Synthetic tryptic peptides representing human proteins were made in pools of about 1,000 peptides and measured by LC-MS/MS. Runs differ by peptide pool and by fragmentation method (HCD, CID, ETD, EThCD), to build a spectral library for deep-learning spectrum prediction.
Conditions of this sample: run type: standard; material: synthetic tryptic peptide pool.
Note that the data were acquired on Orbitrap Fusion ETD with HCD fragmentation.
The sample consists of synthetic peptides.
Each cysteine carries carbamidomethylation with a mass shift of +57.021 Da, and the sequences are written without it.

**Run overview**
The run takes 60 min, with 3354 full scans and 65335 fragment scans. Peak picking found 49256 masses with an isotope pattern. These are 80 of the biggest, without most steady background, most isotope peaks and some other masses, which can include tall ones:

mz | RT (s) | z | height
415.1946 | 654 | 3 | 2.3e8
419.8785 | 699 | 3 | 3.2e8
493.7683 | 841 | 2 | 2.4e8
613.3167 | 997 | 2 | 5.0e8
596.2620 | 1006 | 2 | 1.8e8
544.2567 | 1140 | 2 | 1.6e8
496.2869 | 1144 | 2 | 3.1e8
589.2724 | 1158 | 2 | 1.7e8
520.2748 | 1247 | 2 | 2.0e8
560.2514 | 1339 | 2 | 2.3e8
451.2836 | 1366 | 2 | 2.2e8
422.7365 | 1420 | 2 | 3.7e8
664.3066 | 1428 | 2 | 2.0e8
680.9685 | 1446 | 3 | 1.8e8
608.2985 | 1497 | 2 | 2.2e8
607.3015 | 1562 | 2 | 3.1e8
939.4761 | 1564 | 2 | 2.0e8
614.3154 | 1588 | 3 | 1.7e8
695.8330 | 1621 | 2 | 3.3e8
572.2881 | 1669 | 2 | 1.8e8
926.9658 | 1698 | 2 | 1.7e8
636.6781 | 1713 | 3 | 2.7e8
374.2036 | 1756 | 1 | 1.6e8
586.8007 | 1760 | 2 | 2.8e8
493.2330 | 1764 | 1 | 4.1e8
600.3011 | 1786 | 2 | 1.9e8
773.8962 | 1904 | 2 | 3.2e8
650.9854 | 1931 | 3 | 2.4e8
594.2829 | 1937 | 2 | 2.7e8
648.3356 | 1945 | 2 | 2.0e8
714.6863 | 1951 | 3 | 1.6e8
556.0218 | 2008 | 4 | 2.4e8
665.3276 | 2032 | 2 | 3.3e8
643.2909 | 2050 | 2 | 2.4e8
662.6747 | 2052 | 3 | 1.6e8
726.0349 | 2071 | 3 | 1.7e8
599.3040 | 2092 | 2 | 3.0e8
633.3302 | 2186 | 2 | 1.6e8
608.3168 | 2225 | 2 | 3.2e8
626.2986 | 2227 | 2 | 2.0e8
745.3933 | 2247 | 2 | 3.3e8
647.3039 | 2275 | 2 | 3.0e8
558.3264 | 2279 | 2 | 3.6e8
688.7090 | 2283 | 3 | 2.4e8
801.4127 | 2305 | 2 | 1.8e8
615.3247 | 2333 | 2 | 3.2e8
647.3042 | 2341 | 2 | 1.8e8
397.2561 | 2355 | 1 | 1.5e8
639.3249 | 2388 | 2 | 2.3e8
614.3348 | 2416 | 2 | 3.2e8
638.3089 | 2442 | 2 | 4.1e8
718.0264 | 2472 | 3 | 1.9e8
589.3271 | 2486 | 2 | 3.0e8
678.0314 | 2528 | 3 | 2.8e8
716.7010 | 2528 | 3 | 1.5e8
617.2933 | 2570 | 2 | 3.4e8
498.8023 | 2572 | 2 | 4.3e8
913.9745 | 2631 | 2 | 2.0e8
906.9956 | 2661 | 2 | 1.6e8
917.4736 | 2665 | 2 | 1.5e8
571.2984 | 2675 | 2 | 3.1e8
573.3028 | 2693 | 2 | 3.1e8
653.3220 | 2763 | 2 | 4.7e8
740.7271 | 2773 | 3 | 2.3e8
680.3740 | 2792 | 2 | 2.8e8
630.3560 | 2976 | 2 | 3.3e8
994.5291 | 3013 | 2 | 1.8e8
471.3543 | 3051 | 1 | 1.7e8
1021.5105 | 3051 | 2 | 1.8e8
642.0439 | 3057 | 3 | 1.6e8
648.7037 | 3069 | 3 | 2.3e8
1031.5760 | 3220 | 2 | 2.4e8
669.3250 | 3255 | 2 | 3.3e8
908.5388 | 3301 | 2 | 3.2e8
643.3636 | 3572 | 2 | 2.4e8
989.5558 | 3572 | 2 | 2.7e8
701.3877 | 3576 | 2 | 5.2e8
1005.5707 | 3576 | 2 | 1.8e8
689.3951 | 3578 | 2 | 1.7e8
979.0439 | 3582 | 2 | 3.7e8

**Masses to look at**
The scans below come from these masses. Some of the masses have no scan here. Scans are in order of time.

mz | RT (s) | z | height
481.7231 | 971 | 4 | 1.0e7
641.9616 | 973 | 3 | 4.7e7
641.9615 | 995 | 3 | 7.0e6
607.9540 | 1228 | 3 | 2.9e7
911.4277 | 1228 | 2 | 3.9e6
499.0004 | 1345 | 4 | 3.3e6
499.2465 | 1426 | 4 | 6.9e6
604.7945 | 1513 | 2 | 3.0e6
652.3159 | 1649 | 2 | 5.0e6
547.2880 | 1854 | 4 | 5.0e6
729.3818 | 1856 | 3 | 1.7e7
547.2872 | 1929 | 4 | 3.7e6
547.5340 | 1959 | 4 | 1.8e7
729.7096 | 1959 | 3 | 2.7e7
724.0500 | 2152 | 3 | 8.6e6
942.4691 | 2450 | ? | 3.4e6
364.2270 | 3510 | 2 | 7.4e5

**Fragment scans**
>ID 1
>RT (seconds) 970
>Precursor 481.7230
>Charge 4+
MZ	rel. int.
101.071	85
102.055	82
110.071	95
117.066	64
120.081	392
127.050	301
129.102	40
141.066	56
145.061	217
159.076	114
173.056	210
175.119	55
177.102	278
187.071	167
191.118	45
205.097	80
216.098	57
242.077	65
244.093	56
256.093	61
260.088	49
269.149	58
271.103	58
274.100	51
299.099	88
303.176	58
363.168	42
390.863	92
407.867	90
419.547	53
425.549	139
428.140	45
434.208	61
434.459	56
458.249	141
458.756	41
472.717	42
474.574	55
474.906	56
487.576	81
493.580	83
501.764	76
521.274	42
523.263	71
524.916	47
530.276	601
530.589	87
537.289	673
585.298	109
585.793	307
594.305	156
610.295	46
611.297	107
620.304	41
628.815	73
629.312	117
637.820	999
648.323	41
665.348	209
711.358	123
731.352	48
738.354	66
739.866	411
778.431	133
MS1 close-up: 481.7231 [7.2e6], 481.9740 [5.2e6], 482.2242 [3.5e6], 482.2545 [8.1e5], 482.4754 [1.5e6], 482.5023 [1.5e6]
Explained peaks: 101.071 -> imm. Q, 102.055 -> imm. E, 110.071 -> imm. H, 120.081 -> imm. F, 145.061 -> a2, 159.076 -> internal GE-CO, 173.056 -> b2, 175.119 -> y1, 177.102 -> internal GF-CO, 187.071 -> internal GE, 205.097 -> internal GF, 216.098 -> internal SQ, 242.077 -> b3-H2O, 244.093 -> internal GEG, 256.093 -> internal SGE-H2O, 260.088 -> b3, 269.149 -> y4++, 274.100 -> internal SGE, 299.099 -> b4-H2O, 303.176 -> y2, 363.168 -> internal FSQ, 425.549 -> y11+++, 428.140 -> b5-H2O, 458.249 -> y7++, 458.756 -> y7++ 13C, 474.574 -> y12+++, 474.906 -> y12+++ 13C, 493.580 -> y13+++, 501.764 -> y8++, 521.274 -> y9-H2O++, 530.276 -> y9++, 537.289 -> y4, 585.298 -> y10-H2O++, 585.793 -> y10-NH3++, 594.305 -> y10++, 628.815 -> y11-H2O++, 629.312 -> y11-NH3++, 637.820 -> y11++, 648.323 -> y5-NH3, 665.348 -> y5, 711.358 -> y12++, 731.352 -> y13-NH3++, 739.866 -> y13++, 778.431 -> y6
Plausible peptides:
* GDSGEGFSQGSHLQPHQR (almost certain, 99%)

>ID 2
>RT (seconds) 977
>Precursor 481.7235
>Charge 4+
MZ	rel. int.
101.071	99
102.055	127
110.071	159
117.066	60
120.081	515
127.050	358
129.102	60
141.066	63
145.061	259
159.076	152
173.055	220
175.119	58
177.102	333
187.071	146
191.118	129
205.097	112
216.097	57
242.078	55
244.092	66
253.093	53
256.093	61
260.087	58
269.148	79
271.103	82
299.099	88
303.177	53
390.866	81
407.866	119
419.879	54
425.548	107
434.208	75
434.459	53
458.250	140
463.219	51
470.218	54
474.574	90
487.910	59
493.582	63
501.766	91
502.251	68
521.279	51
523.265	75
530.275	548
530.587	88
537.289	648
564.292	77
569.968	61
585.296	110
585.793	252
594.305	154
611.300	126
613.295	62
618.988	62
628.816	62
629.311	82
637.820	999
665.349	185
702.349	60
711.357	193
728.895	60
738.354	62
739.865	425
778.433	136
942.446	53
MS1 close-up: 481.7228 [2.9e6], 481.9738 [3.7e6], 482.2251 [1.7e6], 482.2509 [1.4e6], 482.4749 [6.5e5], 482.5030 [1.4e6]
Same precursor as scan 1 and at about the same time. Recurring here: scan 1's y9++, y10++, y11++, y11+++, y12++, y12+++, y13++ and y13+++.
Explained peaks: 101.071 -> imm. Q, 102.055 -> imm. E, 110.071 -> imm. H, 120.081 -> imm. F, 145.061 -> a2, 159.076 -> internal GE-CO, 173.055 -> b2, 175.119 -> y1, 177.102 -> internal GF-CO, 187.071 -> internal GE, 205.097 -> internal GF, 216.097 -> internal SQ, 242.078 -> b3-H2O, 244.092 -> internal GEG, 260.087 -> b3, 269.148 -> y4++, 299.099 -> b4-H2O, 303.177 -> y2, 425.548 -> y11+++, 458.250 -> y7++, 474.574 -> y12+++, 493.582 -> y13+++, 501.766 -> y8++, 530.275 -> y9++, 537.289 -> y4, 585.296 -> y10-H2O++, 585.793 -> y10-NH3++, 594.305 -> y10++, 628.816 -> y11-H2O++, 629.311 -> y11-NH3++, 637.820 -> y11++, 665.349 -> y5, 702.349 -> y12-H2O++, 711.357 -> y12++, 739.865 -> y13++, 778.433 -> y6
Plausible peptides:
* GDSGEGFSQGSHLQPHQR (almost certain, 99%)

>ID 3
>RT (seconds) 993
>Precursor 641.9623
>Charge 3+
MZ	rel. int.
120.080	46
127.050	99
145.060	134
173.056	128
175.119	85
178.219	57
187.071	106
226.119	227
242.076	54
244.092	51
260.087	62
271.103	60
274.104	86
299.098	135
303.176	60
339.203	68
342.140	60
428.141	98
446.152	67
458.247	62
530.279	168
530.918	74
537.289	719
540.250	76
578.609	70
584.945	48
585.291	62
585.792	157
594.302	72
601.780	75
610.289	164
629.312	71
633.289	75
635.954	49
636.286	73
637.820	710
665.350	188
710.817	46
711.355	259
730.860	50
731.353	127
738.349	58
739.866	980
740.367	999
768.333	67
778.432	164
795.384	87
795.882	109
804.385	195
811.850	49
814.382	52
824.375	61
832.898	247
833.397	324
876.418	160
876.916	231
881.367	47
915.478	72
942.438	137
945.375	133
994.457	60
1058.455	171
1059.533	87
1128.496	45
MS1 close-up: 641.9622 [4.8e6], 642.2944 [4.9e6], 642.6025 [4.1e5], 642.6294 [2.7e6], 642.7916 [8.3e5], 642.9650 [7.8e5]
Same neutral mass as scan 2, in a different charge state and at about the same time. The peaks in common include that scan's y5, y6, y7++, y9++, y10++, y11++, y12++ and y13++.
Explained peaks: 120.080 -> imm. F, 145.060 -> a2, 173.056 -> b2, 175.119 -> y1, 187.071 -> internal GE, 226.119 -> internal QP, 242.076 -> b3-H2O, 244.092 -> internal GEG, 260.087 -> b3, 274.104 -> internal SGE, 299.098 -> b4-H2O, 303.176 -> y2, 339.203 -> internal LQP, 428.141 -> b5-H2O, 446.152 -> b5, 458.247 -> y7++, 530.279 -> y9++, 537.289 -> y4, 585.291 -> y10-H2O++, 585.792 -> y10-NH3++, 594.302 -> y10++, 629.312 -> y11-NH3++, 635.954 -> p-H2O+++, 636.286 -> p-NH3+++, 637.820 -> y11++, 665.350 -> y5, 711.355 -> y12++, 730.860 -> y13-H2O++, 731.353 -> y13-NH3++, 739.866 -> y13++, 740.367 -> y13++ 13C, 778.432 -> y6, 795.384 -> y14-H2O++, 795.882 -> y14-NH3++, 804.385 -> y14++, 824.375 -> y15-NH3++, 832.898 -> y15++, 833.397 -> y15++ 13C, 876.418 -> y16++, 876.916 -> y16++ 13C, 915.478 -> y7, 1059.533 -> y9
Plausible peptides:
* GDSGEGFSQGSHLQPHQR (almost certain, 99%)

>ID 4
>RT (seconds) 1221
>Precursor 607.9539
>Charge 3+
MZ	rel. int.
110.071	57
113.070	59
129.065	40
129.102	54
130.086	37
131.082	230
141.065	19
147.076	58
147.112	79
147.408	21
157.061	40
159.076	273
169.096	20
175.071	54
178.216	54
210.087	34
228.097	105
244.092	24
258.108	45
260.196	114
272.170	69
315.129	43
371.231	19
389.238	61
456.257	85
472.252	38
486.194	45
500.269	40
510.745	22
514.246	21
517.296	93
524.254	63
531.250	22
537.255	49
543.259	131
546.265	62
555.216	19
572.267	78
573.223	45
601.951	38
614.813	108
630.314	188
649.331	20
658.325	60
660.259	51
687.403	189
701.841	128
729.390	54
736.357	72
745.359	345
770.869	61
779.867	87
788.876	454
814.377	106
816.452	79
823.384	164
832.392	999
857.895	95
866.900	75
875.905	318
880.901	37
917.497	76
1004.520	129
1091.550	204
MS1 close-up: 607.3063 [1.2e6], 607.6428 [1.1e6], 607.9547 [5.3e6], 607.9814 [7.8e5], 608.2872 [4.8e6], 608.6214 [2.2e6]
Explained peaks: 110.071 -> imm. H, 129.102 -> y1-H2O, 130.086 -> y1-NH3, 131.082 -> a2, 141.065 -> b2-H2O, 147.076 -> internal SS-CO, 147.112 -> y1, 157.061 -> internal SS-H2O, 159.076 -> b2, 175.071 -> internal SS, 228.097 -> b3-H2O, 258.108 -> internal QE, 260.196 -> y2, 315.129 -> b4-H2O, 371.231 -> y3-H2O, 389.238 -> y3, 500.269 -> y4-NH3, 517.296 -> y4, 601.951 -> p-H2O+++, 614.813 -> y11++, 658.325 -> y12++, 687.403 -> y6, 701.841 -> y13++, 736.357 -> y14-H2O++, 745.359 -> y14++, 779.867 -> y15-H2O++, 788.876 -> y15++, 816.452 -> y7, 823.384 -> y16-H2O++, 832.392 -> y16++, 866.900 -> y17-H2O++, 875.905 -> y17++, 917.497 -> y8, 1004.520 -> y9, 1091.550 -> y10
Plausible peptides:
* ASSSSSSHSSTEGLQELK (almost certain, 99%)

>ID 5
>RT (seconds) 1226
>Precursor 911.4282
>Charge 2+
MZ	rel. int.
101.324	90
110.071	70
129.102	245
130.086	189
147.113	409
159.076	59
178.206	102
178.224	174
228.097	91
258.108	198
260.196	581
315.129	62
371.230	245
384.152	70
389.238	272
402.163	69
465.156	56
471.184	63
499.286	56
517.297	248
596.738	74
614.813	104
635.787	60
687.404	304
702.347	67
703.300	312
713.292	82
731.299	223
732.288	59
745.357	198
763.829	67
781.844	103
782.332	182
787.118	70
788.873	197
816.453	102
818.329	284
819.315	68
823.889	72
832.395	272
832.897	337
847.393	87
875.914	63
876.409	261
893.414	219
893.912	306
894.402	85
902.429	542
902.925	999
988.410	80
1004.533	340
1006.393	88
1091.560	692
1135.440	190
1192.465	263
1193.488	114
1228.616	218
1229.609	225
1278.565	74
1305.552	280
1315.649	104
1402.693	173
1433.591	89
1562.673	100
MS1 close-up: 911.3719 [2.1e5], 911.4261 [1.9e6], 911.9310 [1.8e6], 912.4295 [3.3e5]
The same neutral mass as scan 4, in a different charge state and at about the same time. Shared peaks include scan 4's y7, y9, y10, y11++, y14++, y15++, y16++ and y17++.
Explained peaks: 110.071 -> imm. H, 129.102 -> y1-H2O, 130.086 -> y1-NH3, 147.113 -> y1, 159.076 -> b2, 228.097 -> b3-H2O, 258.108 -> internal QE, 260.196 -> y2, 315.129 -> b4-H2O, 371.230 -> y3-H2O, 389.238 -> y3, 402.163 -> b5-H2O, 499.286 -> y4-H2O, 517.297 -> y4, 596.738 -> b13++, 614.813 -> y11++, 687.404 -> y6, 703.300 -> a8, 713.292 -> b8-H2O, 731.299 -> b8, 745.357 -> y14++, 781.844 -> b16++, 788.873 -> y15++, 816.453 -> y7, 818.329 -> b9, 823.889 -> y16-NH3++, 832.395 -> y16++, 832.897 -> y16++ 13C, 875.914 -> y17++, 902.429 -> p-H2O++, 902.925 -> p-NH3++, 988.410 -> b11-H2O, 1004.533 -> y9, 1006.393 -> b11, 1091.560 -> y10, 1135.440 -> b12, 1192.465 -> b13, 1193.488 -> b13 13C, 1228.616 -> y11, 1229.609 -> y11 13C, 1305.552 -> b14, 1315.649 -> y12, 1402.693 -> y13, 1433.591 -> b15, 1562.673 -> b16
Plausible peptides:
* ASSSSSSHSSTEGLQELK (almost certain, 99%)

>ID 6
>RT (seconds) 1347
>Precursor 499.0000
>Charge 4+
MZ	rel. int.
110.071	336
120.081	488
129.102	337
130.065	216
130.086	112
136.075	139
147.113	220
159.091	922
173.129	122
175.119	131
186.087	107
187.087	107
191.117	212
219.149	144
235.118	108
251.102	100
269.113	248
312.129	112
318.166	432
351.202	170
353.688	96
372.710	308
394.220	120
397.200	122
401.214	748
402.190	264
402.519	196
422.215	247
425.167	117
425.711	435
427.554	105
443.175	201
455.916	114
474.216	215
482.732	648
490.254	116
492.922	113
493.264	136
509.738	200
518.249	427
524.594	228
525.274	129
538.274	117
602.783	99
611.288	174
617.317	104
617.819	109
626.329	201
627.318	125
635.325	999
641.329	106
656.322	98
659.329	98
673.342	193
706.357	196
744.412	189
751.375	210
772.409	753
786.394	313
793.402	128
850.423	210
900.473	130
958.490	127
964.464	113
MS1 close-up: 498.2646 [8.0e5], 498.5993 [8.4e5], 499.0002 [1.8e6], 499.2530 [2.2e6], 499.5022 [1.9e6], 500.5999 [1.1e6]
Explained peaks: 110.071 -> imm. H, 159.091 -> imm. W, 175.119 -> y1, 186.087 -> internal AN, 235.118 -> internal HP, 318.166 -> y5++, 351.202 -> internal PPGV, 353.688 -> y6++, 394.220 -> a4, 397.200 -> y7++, 401.214 -> y3, 422.215 -> b4, 425.711 -> y8++, 474.216 -> y9-NH3++, 482.732 -> y9++, 509.738 -> y10-NH3++, 518.249 -> y10++, 524.594 -> y15+++, 538.274 -> y4, 602.783 -> y11-NH3++, 611.288 -> y11++, 617.317 -> y5-H2O, 635.325 -> y5, 656.322 -> b7-NH3, 673.342 -> b7, 706.357 -> y6, 744.412 -> a8, 772.409 -> b8, 786.394 -> y15++, 793.402 -> y7, 850.423 -> y8, 958.490 -> b9, 964.464 -> y9
Plausible peptides:
* LNGHPPGVWANGSAPHPER (almost certain, 99%)

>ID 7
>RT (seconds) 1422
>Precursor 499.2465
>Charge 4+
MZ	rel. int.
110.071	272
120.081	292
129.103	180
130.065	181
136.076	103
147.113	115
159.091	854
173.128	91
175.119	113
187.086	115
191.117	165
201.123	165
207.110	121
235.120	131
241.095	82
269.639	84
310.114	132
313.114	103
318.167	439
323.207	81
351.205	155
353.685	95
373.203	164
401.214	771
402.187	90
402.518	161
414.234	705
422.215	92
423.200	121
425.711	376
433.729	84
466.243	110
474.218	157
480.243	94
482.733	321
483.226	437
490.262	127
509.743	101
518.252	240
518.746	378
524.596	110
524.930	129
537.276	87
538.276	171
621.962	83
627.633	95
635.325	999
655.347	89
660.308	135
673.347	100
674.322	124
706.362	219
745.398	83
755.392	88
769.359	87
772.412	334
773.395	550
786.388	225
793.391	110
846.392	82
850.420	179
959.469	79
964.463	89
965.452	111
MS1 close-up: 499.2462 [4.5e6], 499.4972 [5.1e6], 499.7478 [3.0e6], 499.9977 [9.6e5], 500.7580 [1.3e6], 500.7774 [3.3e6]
Against scan 6, the neutral mass is about 0.99 Da heavier. Recurring here: scan 6's y7, y8, y8++, y9, y9++, y10++, y15++ and y15+++. Moved by the same mass: scan 6's b4 to 423.200, b7 to 674.322, b8 to 773.395, b9 to 959.469.
Explained peaks: 110.071 -> imm. H, 159.091 -> imm. W, 175.119 -> y1, 201.123 -> a2, 235.120 -> internal HP, 269.639 -> y4++, 310.114 -> internal N(deam)GH, 318.167 -> y5++, 351.205 -> internal PPGV, 353.685 -> y6++, 401.214 -> y3, 423.200 -> b4, 425.711 -> y8++, 474.218 -> y9-NH3++, 480.243 -> b9++, 482.733 -> y9++, 509.743 -> y10-NH3++, 518.252 -> y10++, 524.596 -> y15+++, 524.930 -> y15+++ 13C, 537.276 -> internal PPGVW, 538.276 -> y4, 627.633 -> y18+++, 635.325 -> y5, 674.322 -> b7, 706.362 -> y6, 745.398 -> a8, 755.392 -> b8-H2O, 773.395 -> b8, 786.388 -> y15++, 793.391 -> y7, 850.420 -> y8, 959.469 -> b9, 964.463 -> y9
Plausible peptides:
* LN(deam)GHPPGVWANGSAPHPER (highly likely, 90%)

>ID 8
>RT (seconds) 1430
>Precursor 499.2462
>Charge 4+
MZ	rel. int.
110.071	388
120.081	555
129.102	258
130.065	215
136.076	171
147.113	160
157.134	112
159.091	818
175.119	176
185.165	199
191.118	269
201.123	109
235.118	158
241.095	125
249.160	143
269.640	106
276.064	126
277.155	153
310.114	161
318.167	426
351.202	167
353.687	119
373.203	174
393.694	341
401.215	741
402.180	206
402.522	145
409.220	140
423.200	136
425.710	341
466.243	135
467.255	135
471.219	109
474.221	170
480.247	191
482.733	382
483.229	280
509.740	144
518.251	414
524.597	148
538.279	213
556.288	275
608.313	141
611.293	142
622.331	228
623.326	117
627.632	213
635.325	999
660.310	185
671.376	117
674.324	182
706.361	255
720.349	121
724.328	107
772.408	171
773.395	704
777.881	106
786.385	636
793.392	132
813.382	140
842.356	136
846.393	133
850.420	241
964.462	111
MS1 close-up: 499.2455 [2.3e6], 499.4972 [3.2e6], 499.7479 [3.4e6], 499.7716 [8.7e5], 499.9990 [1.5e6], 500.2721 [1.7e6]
Same precursor as scan 7 and at about the same time. Shared peaks include scan 7's y8, y8++, y9, y9++, y10++, y15++, y15+++ and y18+++.
Explained peaks: 110.071 -> imm. H, 159.091 -> imm. W, 175.119 -> y1, 201.123 -> a2, 235.118 -> internal HP, 269.640 -> y4++, 310.114 -> internal N(deam)GH, 318.167 -> y5++, 351.202 -> internal PPGV, 353.687 -> y6++, 401.215 -> y3, 423.200 -> b4, 425.710 -> y8++, 474.221 -> y9-NH3++, 480.247 -> b9++, 482.733 -> y9++, 483.229 -> y9++ 13C, 509.740 -> y10-NH3++, 518.251 -> y10++, 524.597 -> y15+++, 538.279 -> y4, 608.313 -> internal PPGVWA, 611.293 -> y11++, 627.632 -> y18+++, 635.325 -> y5, 674.324 -> b7, 706.361 -> y6, 720.349 -> b15-NH3++, 773.395 -> b8, 777.881 -> y15-NH3++, 786.385 -> y15++, 793.392 -> y7, 850.420 -> y8, 964.462 -> y9
Plausible peptides:
* LN(deam)GHPPGVWANGSAPHPER (highly likely, 95%)

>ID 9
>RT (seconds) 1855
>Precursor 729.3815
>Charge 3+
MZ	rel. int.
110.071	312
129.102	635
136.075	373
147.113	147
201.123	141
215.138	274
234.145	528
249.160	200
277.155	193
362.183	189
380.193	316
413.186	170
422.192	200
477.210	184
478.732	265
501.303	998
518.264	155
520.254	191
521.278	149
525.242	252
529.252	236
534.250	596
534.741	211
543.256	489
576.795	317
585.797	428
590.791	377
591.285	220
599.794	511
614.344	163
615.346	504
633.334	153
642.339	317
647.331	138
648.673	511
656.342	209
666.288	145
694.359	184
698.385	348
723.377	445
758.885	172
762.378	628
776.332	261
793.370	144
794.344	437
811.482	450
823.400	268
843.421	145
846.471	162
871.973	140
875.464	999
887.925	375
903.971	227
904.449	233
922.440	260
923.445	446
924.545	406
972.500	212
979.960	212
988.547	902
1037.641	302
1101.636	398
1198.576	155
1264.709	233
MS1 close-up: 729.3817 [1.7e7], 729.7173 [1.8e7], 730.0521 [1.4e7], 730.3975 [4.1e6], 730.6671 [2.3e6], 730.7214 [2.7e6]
Explained peaks: 110.071 -> imm. H, 129.102 -> y1-H2O, 136.075 -> imm. Y, 147.113 -> y1, 201.123 -> internal IS, 215.138 -> a2, 234.145 -> y2, 249.160 -> internal YL-CO, 277.155 -> internal YL, 362.183 -> b3-H2O, 380.193 -> b3, 477.210 -> b4-H2O, 501.303 -> y5, 534.250 -> b9-H2O++, 534.741 -> b9-NH3++, 543.256 -> b9++, 590.791 -> b10-H2O++, 591.285 -> b10-NH3++, 599.794 -> b10++, 615.346 -> y6, 647.331 -> b11-H2O++, 648.673 -> y17+++, 656.342 -> b11++, 666.288 -> b6, 698.385 -> y7-CH4SO, 723.377 -> p-H2O+++, 762.378 -> y7, 776.332 -> b7-H2O, 794.344 -> b7, 843.421 -> b14++, 846.471 -> y15++, 871.973 -> y16-CH4SO++, 875.464 -> y8, 903.971 -> y16++, 922.440 -> b8, 924.545 -> y9-CH4SO, 972.500 -> y17++, 988.547 -> y9, 1037.641 -> y10-CH4SO, 1101.636 -> y10, 1198.576 -> b10, 1264.709 -> y11
Plausible peptides:
* ELHDNGQKYLIIM(ox)NPGISK (almost certain, 99%)

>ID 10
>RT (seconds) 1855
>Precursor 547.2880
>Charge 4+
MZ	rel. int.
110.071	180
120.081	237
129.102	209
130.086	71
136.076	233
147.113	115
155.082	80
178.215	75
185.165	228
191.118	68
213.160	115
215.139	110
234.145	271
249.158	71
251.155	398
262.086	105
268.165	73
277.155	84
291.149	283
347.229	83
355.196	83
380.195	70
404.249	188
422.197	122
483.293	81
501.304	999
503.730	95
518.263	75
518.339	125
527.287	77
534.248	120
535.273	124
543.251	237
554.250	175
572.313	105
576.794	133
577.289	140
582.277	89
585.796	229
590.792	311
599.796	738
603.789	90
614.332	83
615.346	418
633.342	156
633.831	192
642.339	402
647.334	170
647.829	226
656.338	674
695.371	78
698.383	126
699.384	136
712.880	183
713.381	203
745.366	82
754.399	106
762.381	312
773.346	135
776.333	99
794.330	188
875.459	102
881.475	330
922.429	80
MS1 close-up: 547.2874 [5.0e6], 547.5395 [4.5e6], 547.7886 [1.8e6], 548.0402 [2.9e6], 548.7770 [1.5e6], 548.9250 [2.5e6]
The same neutral mass as scan 9, in a different charge state and at about the same time. Recurring here: that scan's b10++, b11++, y1, y2, y5, y6, y7 and y8.
Explained peaks: 110.071 -> imm. H, 129.102 -> y1-H2O, 130.086 -> y1-NH3, 136.076 -> imm. Y, 147.113 -> y1, 155.082 -> internal PG, 215.139 -> a2, 234.145 -> y2, 249.158 -> internal YL-CO, 251.155 -> y5++, 262.086 -> internal M(ox)N, 268.165 -> internal PGI, 277.155 -> internal YL, 347.229 -> y3, 355.196 -> internal PGIS, 380.195 -> b3, 404.249 -> y4, 483.293 -> y5-H2O, 501.304 -> y5, 518.339 -> internal KYLI, 534.248 -> b9-H2O++, 543.251 -> b9++, 590.792 -> b10-H2O++, 599.796 -> b10++, 615.346 -> y6, 647.334 -> b11-H2O++, 647.829 -> b11-NH3++, 656.338 -> b11++, 698.383 -> y7-CH4SO, 712.880 -> b12++, 713.381 -> b12++ 13C, 762.381 -> y7, 776.333 -> b7-H2O, 875.459 -> y8, 922.429 -> b8
Plausible peptides:
* ELHDNGQKYLIIM(ox)NPGISK (almost certain, 99%)

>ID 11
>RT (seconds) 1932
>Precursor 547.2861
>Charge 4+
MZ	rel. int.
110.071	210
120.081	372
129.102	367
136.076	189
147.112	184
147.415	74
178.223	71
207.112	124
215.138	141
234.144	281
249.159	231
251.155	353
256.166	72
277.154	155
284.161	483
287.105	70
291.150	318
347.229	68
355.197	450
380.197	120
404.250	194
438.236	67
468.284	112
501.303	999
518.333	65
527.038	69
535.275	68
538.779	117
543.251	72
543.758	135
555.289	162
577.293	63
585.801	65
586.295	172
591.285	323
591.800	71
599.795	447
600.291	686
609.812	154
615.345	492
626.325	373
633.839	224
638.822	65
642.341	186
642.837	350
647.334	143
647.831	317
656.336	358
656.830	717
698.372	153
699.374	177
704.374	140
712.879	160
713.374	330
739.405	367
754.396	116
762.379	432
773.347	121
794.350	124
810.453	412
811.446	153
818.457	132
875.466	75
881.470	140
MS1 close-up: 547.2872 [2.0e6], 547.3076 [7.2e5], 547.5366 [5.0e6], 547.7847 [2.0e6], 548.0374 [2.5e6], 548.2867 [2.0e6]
The same neutral mass as scan 9, at another charge. Recurring here: that scan's b10++, b11++, y1, y2, y5, y6, y7 and y8.
Explained peaks: 110.071 -> imm. H, 129.102 -> y1-H2O, 136.076 -> imm. Y, 147.112 -> y1, 215.138 -> a2, 234.144 -> y2, 249.159 -> internal YL-CO, 251.155 -> y5++, 277.154 -> internal YL, 347.229 -> y3, 355.197 -> internal PGIS, 380.197 -> b3, 404.250 -> y4, 438.236 -> y8++, 501.303 -> y5, 518.333 -> internal KYLI, 543.251 -> b9++, 591.285 -> b10-NH3++, 599.795 -> b10++, 615.345 -> y6, 647.334 -> b11-H2O++, 656.336 -> b11++, 698.372 -> y7-CH4SO, 712.879 -> b12++, 762.379 -> y7, 794.350 -> b7, 875.466 -> y8
Plausible peptides:
* ELHDNGQKYLIIM(ox)NPGISK (almost certain, 99%)

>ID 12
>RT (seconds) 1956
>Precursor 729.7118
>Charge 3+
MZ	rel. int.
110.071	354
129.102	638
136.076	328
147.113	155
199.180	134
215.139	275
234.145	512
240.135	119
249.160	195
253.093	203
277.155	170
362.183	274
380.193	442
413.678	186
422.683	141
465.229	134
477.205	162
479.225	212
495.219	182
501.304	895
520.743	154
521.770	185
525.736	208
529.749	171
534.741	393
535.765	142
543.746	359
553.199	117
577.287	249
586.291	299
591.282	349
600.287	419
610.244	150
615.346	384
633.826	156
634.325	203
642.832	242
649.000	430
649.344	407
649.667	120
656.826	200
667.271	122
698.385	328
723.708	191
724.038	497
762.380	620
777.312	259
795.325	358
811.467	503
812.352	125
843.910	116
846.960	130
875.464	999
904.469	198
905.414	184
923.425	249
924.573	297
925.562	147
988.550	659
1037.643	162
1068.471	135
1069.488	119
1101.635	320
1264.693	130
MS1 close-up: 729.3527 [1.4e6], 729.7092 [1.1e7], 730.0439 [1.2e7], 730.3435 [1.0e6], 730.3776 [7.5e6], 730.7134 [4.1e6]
Against scan 10, the neutral mass is about 0.99 Da heavier. The peaks in common include that scan's b3, y1, y2, y5, y6, y7 and y8. Moved by the same mass, divided by the ion's charge: scan 10's b8 to 923.425, b9++ to 543.746, b10++ to 600.287, b11++ to 656.826.
Explained peaks: 110.071 -> imm. H, 129.102 -> y1-H2O, 136.076 -> imm. Y, 147.113 -> y1, 215.139 -> a2, 234.145 -> y2, 249.160 -> internal YL-CO, 253.093 -> internal HD, 277.155 -> internal YL, 362.183 -> b3-H2O, 380.193 -> b3, 477.205 -> b4-H2O, 495.219 -> b4, 501.304 -> y5, 534.741 -> b9-H2O++, 543.746 -> b9++, 591.282 -> b10-H2O++, 600.287 -> b10++, 610.244 -> b5, 615.346 -> y6, 649.000 -> y17+++, 649.344 -> y17+++ 13C, 656.826 -> b11++, 667.271 -> b6, 698.385 -> y7-CH4SO, 723.708 -> p-H2O+++, 724.038 -> p-NH3+++, 762.380 -> y7, 777.312 -> b7-H2O, 795.325 -> b7, 811.467 -> y8-CH4SO, 843.910 -> b14++, 846.960 -> y15++, 875.464 -> y8, 904.469 -> y16++, 905.414 -> b8-H2O, 923.425 -> b8, 988.550 -> y9, 1037.643 -> y10-CH4SO, 1068.471 -> b9-H2O, 1069.488 -> b9-H2O 13C, 1101.635 -> y10, 1264.693 -> y11
Plausible peptides:
* ELHDN(deam)GQKYLIIM(ox)NPGISK (highly likely, 95%)

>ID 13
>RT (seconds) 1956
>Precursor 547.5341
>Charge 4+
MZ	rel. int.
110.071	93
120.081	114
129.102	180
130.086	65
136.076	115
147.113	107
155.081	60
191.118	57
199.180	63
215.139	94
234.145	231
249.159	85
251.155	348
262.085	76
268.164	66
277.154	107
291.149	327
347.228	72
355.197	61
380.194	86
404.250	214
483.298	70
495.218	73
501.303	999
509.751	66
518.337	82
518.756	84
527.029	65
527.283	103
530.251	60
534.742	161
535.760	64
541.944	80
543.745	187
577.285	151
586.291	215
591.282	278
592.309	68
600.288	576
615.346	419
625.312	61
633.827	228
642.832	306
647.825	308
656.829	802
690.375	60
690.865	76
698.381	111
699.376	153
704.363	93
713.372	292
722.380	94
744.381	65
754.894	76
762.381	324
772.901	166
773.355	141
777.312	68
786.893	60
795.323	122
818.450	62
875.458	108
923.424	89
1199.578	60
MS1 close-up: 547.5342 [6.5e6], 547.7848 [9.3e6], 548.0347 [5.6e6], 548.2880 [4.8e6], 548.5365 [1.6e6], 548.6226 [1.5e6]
Same neutral mass as scan 12, at another charge and at about the same time. The peaks in common include scan 12's b10++, b11++, y1, y2, y5, y6, y7 and y8.
Explained peaks: 110.071 -> imm. H, 129.102 -> y1-H2O, 130.086 -> y1-NH3, 136.076 -> imm. Y, 147.113 -> y1, 155.081 -> internal PG, 215.139 -> a2, 234.145 -> y2, 249.159 -> internal YL-CO, 251.155 -> y5++, 262.085 -> internal M(ox)N, 268.164 -> internal PGI, 277.154 -> internal YL, 347.228 -> y3, 355.197 -> internal PGIS, 380.194 -> b3, 404.250 -> y4, 483.298 -> y5-H2O, 495.218 -> b4, 501.303 -> y5, 518.337 -> internal KYLI, 534.742 -> b9-H2O++, 543.745 -> b9++, 591.282 -> b10-H2O++, 600.288 -> b10++, 615.346 -> y6, 647.825 -> b11-H2O++, 656.829 -> b11++, 698.381 -> y7-CH4SO, 704.363 -> b12-H2O++, 713.372 -> b12++, 762.381 -> y7, 777.312 -> b7-H2O, 786.893 -> b13++, 795.323 -> b7, 875.458 -> y8, 923.424 -> b8, 1199.578 -> b10
Plausible peptides:
* ELHDN(deam)GQKYLIIM(ox)NPGISK (more likely than not, 80%)
* ELHDNGQ(deam)KYLIIM(ox)NPGISK (less likely, 15%)

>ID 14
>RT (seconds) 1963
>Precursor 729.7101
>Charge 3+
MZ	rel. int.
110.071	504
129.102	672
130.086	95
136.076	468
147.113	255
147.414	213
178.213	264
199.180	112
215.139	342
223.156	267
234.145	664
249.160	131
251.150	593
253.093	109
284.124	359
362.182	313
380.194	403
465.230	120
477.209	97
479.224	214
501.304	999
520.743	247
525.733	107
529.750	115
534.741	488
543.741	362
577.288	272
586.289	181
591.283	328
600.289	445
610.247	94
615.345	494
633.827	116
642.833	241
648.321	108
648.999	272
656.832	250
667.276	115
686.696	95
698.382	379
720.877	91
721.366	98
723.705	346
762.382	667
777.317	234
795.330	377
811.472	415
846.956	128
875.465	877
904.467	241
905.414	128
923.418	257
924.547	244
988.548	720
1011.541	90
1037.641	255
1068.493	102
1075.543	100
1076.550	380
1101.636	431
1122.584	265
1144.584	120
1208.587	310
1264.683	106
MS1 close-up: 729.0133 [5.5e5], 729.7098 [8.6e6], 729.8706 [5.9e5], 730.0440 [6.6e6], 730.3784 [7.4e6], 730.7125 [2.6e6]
Same precursor as scan 12 and at about the same time. Recurring here: that scan's y7, y8, y9, y10, y11, y15++, y16++ and y17+++.
Explained peaks: 110.071 -> imm. H, 129.102 -> y1-H2O, 130.086 -> y1-NH3, 136.076 -> imm. Y, 147.113 -> y1, 215.139 -> a2, 223.156 -> internal LH-CO, 234.145 -> y2, 251.150 -> internal LH, 253.093 -> internal HD, 362.182 -> b3-H2O, 380.194 -> b3, 477.209 -> b4-H2O, 501.304 -> y5, 534.741 -> b9-H2O++, 543.741 -> b9++, 591.283 -> b10-H2O++, 600.289 -> b10++, 610.247 -> b5, 615.345 -> y6, 648.321 -> b11-NH3++, 648.999 -> y17+++, 656.832 -> b11++, 667.276 -> b6, 686.696 -> y18+++, 698.382 -> y7-CH4SO, 723.705 -> p-H2O+++, 762.382 -> y7, 777.317 -> b7-H2O, 795.330 -> b7, 811.472 -> y8-CH4SO, 846.956 -> y15++, 875.465 -> y8, 904.467 -> y16++, 905.414 -> b8-H2O, 923.418 -> b8, 924.547 -> y9-CH4SO, 988.548 -> y9, 1037.641 -> y10-CH4SO, 1101.636 -> y10, 1264.683 -> y11
Plausible peptides:
* ELHDN(deam)GQKYLIIM(ox)NPGISK (highly likely, 95%)

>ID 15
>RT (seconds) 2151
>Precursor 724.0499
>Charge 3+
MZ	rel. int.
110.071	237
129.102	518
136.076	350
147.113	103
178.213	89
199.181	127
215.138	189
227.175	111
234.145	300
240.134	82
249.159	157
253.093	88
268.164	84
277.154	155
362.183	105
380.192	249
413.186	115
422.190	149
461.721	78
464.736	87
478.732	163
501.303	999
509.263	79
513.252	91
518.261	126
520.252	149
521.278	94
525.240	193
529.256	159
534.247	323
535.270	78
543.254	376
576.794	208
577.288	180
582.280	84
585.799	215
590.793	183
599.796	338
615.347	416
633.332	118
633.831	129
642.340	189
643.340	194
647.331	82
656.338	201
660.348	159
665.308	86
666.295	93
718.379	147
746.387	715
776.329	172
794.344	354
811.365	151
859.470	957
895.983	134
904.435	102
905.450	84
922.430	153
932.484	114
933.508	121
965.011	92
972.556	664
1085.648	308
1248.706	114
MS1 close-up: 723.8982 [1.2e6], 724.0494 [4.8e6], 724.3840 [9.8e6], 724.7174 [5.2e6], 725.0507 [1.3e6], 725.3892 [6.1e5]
Compared with scan 11, the neutral mass is about 15.99 Da lighter. Shared peaks include that scan's b7, b9++, b10++, b11++, y1, y2, y5 and y6. Moved by the same mass: scan 11's y7 to 746.387, y8 to 859.470.
Explained peaks: 110.071 -> imm. H, 129.102 -> y1-H2O, 136.076 -> imm. Y, 147.113 -> y1, 199.181 -> internal LI-CO, 215.138 -> a2, 227.175 -> internal LI, 234.145 -> y2, 249.159 -> internal YL-CO, 253.093 -> internal HD, 268.164 -> internal PGI, 277.154 -> internal YL, 362.183 -> b3-H2O, 380.192 -> b3, 461.721 -> b8++, 501.303 -> y5, 534.247 -> b9-H2O++, 543.254 -> b9++, 590.793 -> b10-H2O++, 599.796 -> b10++, 615.347 -> y6, 643.340 -> y17+++, 647.331 -> b11-H2O++, 656.338 -> b11++, 718.379 -> p-NH3+++, 746.387 -> y7, 776.329 -> b7-H2O, 794.344 -> b7, 859.470 -> y8, 895.983 -> y16++, 904.435 -> b8-H2O, 905.450 -> b8-H2O 13C, 922.430 -> b8, 972.556 -> y9, 1085.648 -> y10, 1248.706 -> y11
Plausible peptides:
* ELHDNGQKYLIIMNPGISK (almost certain, 99%)

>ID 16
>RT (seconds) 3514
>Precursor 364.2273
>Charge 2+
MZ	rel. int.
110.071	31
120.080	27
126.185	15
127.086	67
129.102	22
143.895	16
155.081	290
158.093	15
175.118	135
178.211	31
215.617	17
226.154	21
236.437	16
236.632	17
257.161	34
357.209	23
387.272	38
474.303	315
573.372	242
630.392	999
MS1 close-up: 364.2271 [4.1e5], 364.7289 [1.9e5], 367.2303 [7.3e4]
Explained peaks: 127.086 -> a2, 155.081 -> b2, 158.093 -> y1-NH3, 175.118 -> y1, 226.154 -> a3, 257.161 -> y2-NH3, 357.209 -> internal GVSL, 387.272 -> y3, 474.303 -> y4, 573.372 -> y5, 630.392 -> y6
Plausible peptides:
* PGVSLVR (almost certain, 99%)

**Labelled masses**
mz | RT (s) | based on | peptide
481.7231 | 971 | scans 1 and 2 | GDSGEGFSQGSHLQPHQR
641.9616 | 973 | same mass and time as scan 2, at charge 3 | GDSGEGFSQGSHLQPHQR
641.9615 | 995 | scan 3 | GDSGEGFSQGSHLQPHQR
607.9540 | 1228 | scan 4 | ASSSSSSHSSTEGLQELK
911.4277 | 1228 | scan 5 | ASSSSSSHSSTEGLQELK
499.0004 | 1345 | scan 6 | LNGHPPGVWANGSAPHPER
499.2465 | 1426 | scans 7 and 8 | LN(deam)GHPPGVWANGSAPHPER
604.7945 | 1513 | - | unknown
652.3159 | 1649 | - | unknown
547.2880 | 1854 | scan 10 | ELHDNGQKYLIIM(ox)NPGISK
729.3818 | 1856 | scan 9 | ELHDNGQKYLIIM(ox)NPGISK
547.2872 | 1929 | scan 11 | ELHDNGQKYLIIM(ox)NPGISK
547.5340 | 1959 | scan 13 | ELHDN(deam)GQKYLIIM(ox)NPGISK (site uncertain)
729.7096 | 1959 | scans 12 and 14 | ELHDN(deam)GQKYLIIM(ox)NPGISK
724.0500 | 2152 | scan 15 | ELHDNGQKYLIIMNPGISK
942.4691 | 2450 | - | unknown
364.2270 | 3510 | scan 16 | PGVSLVR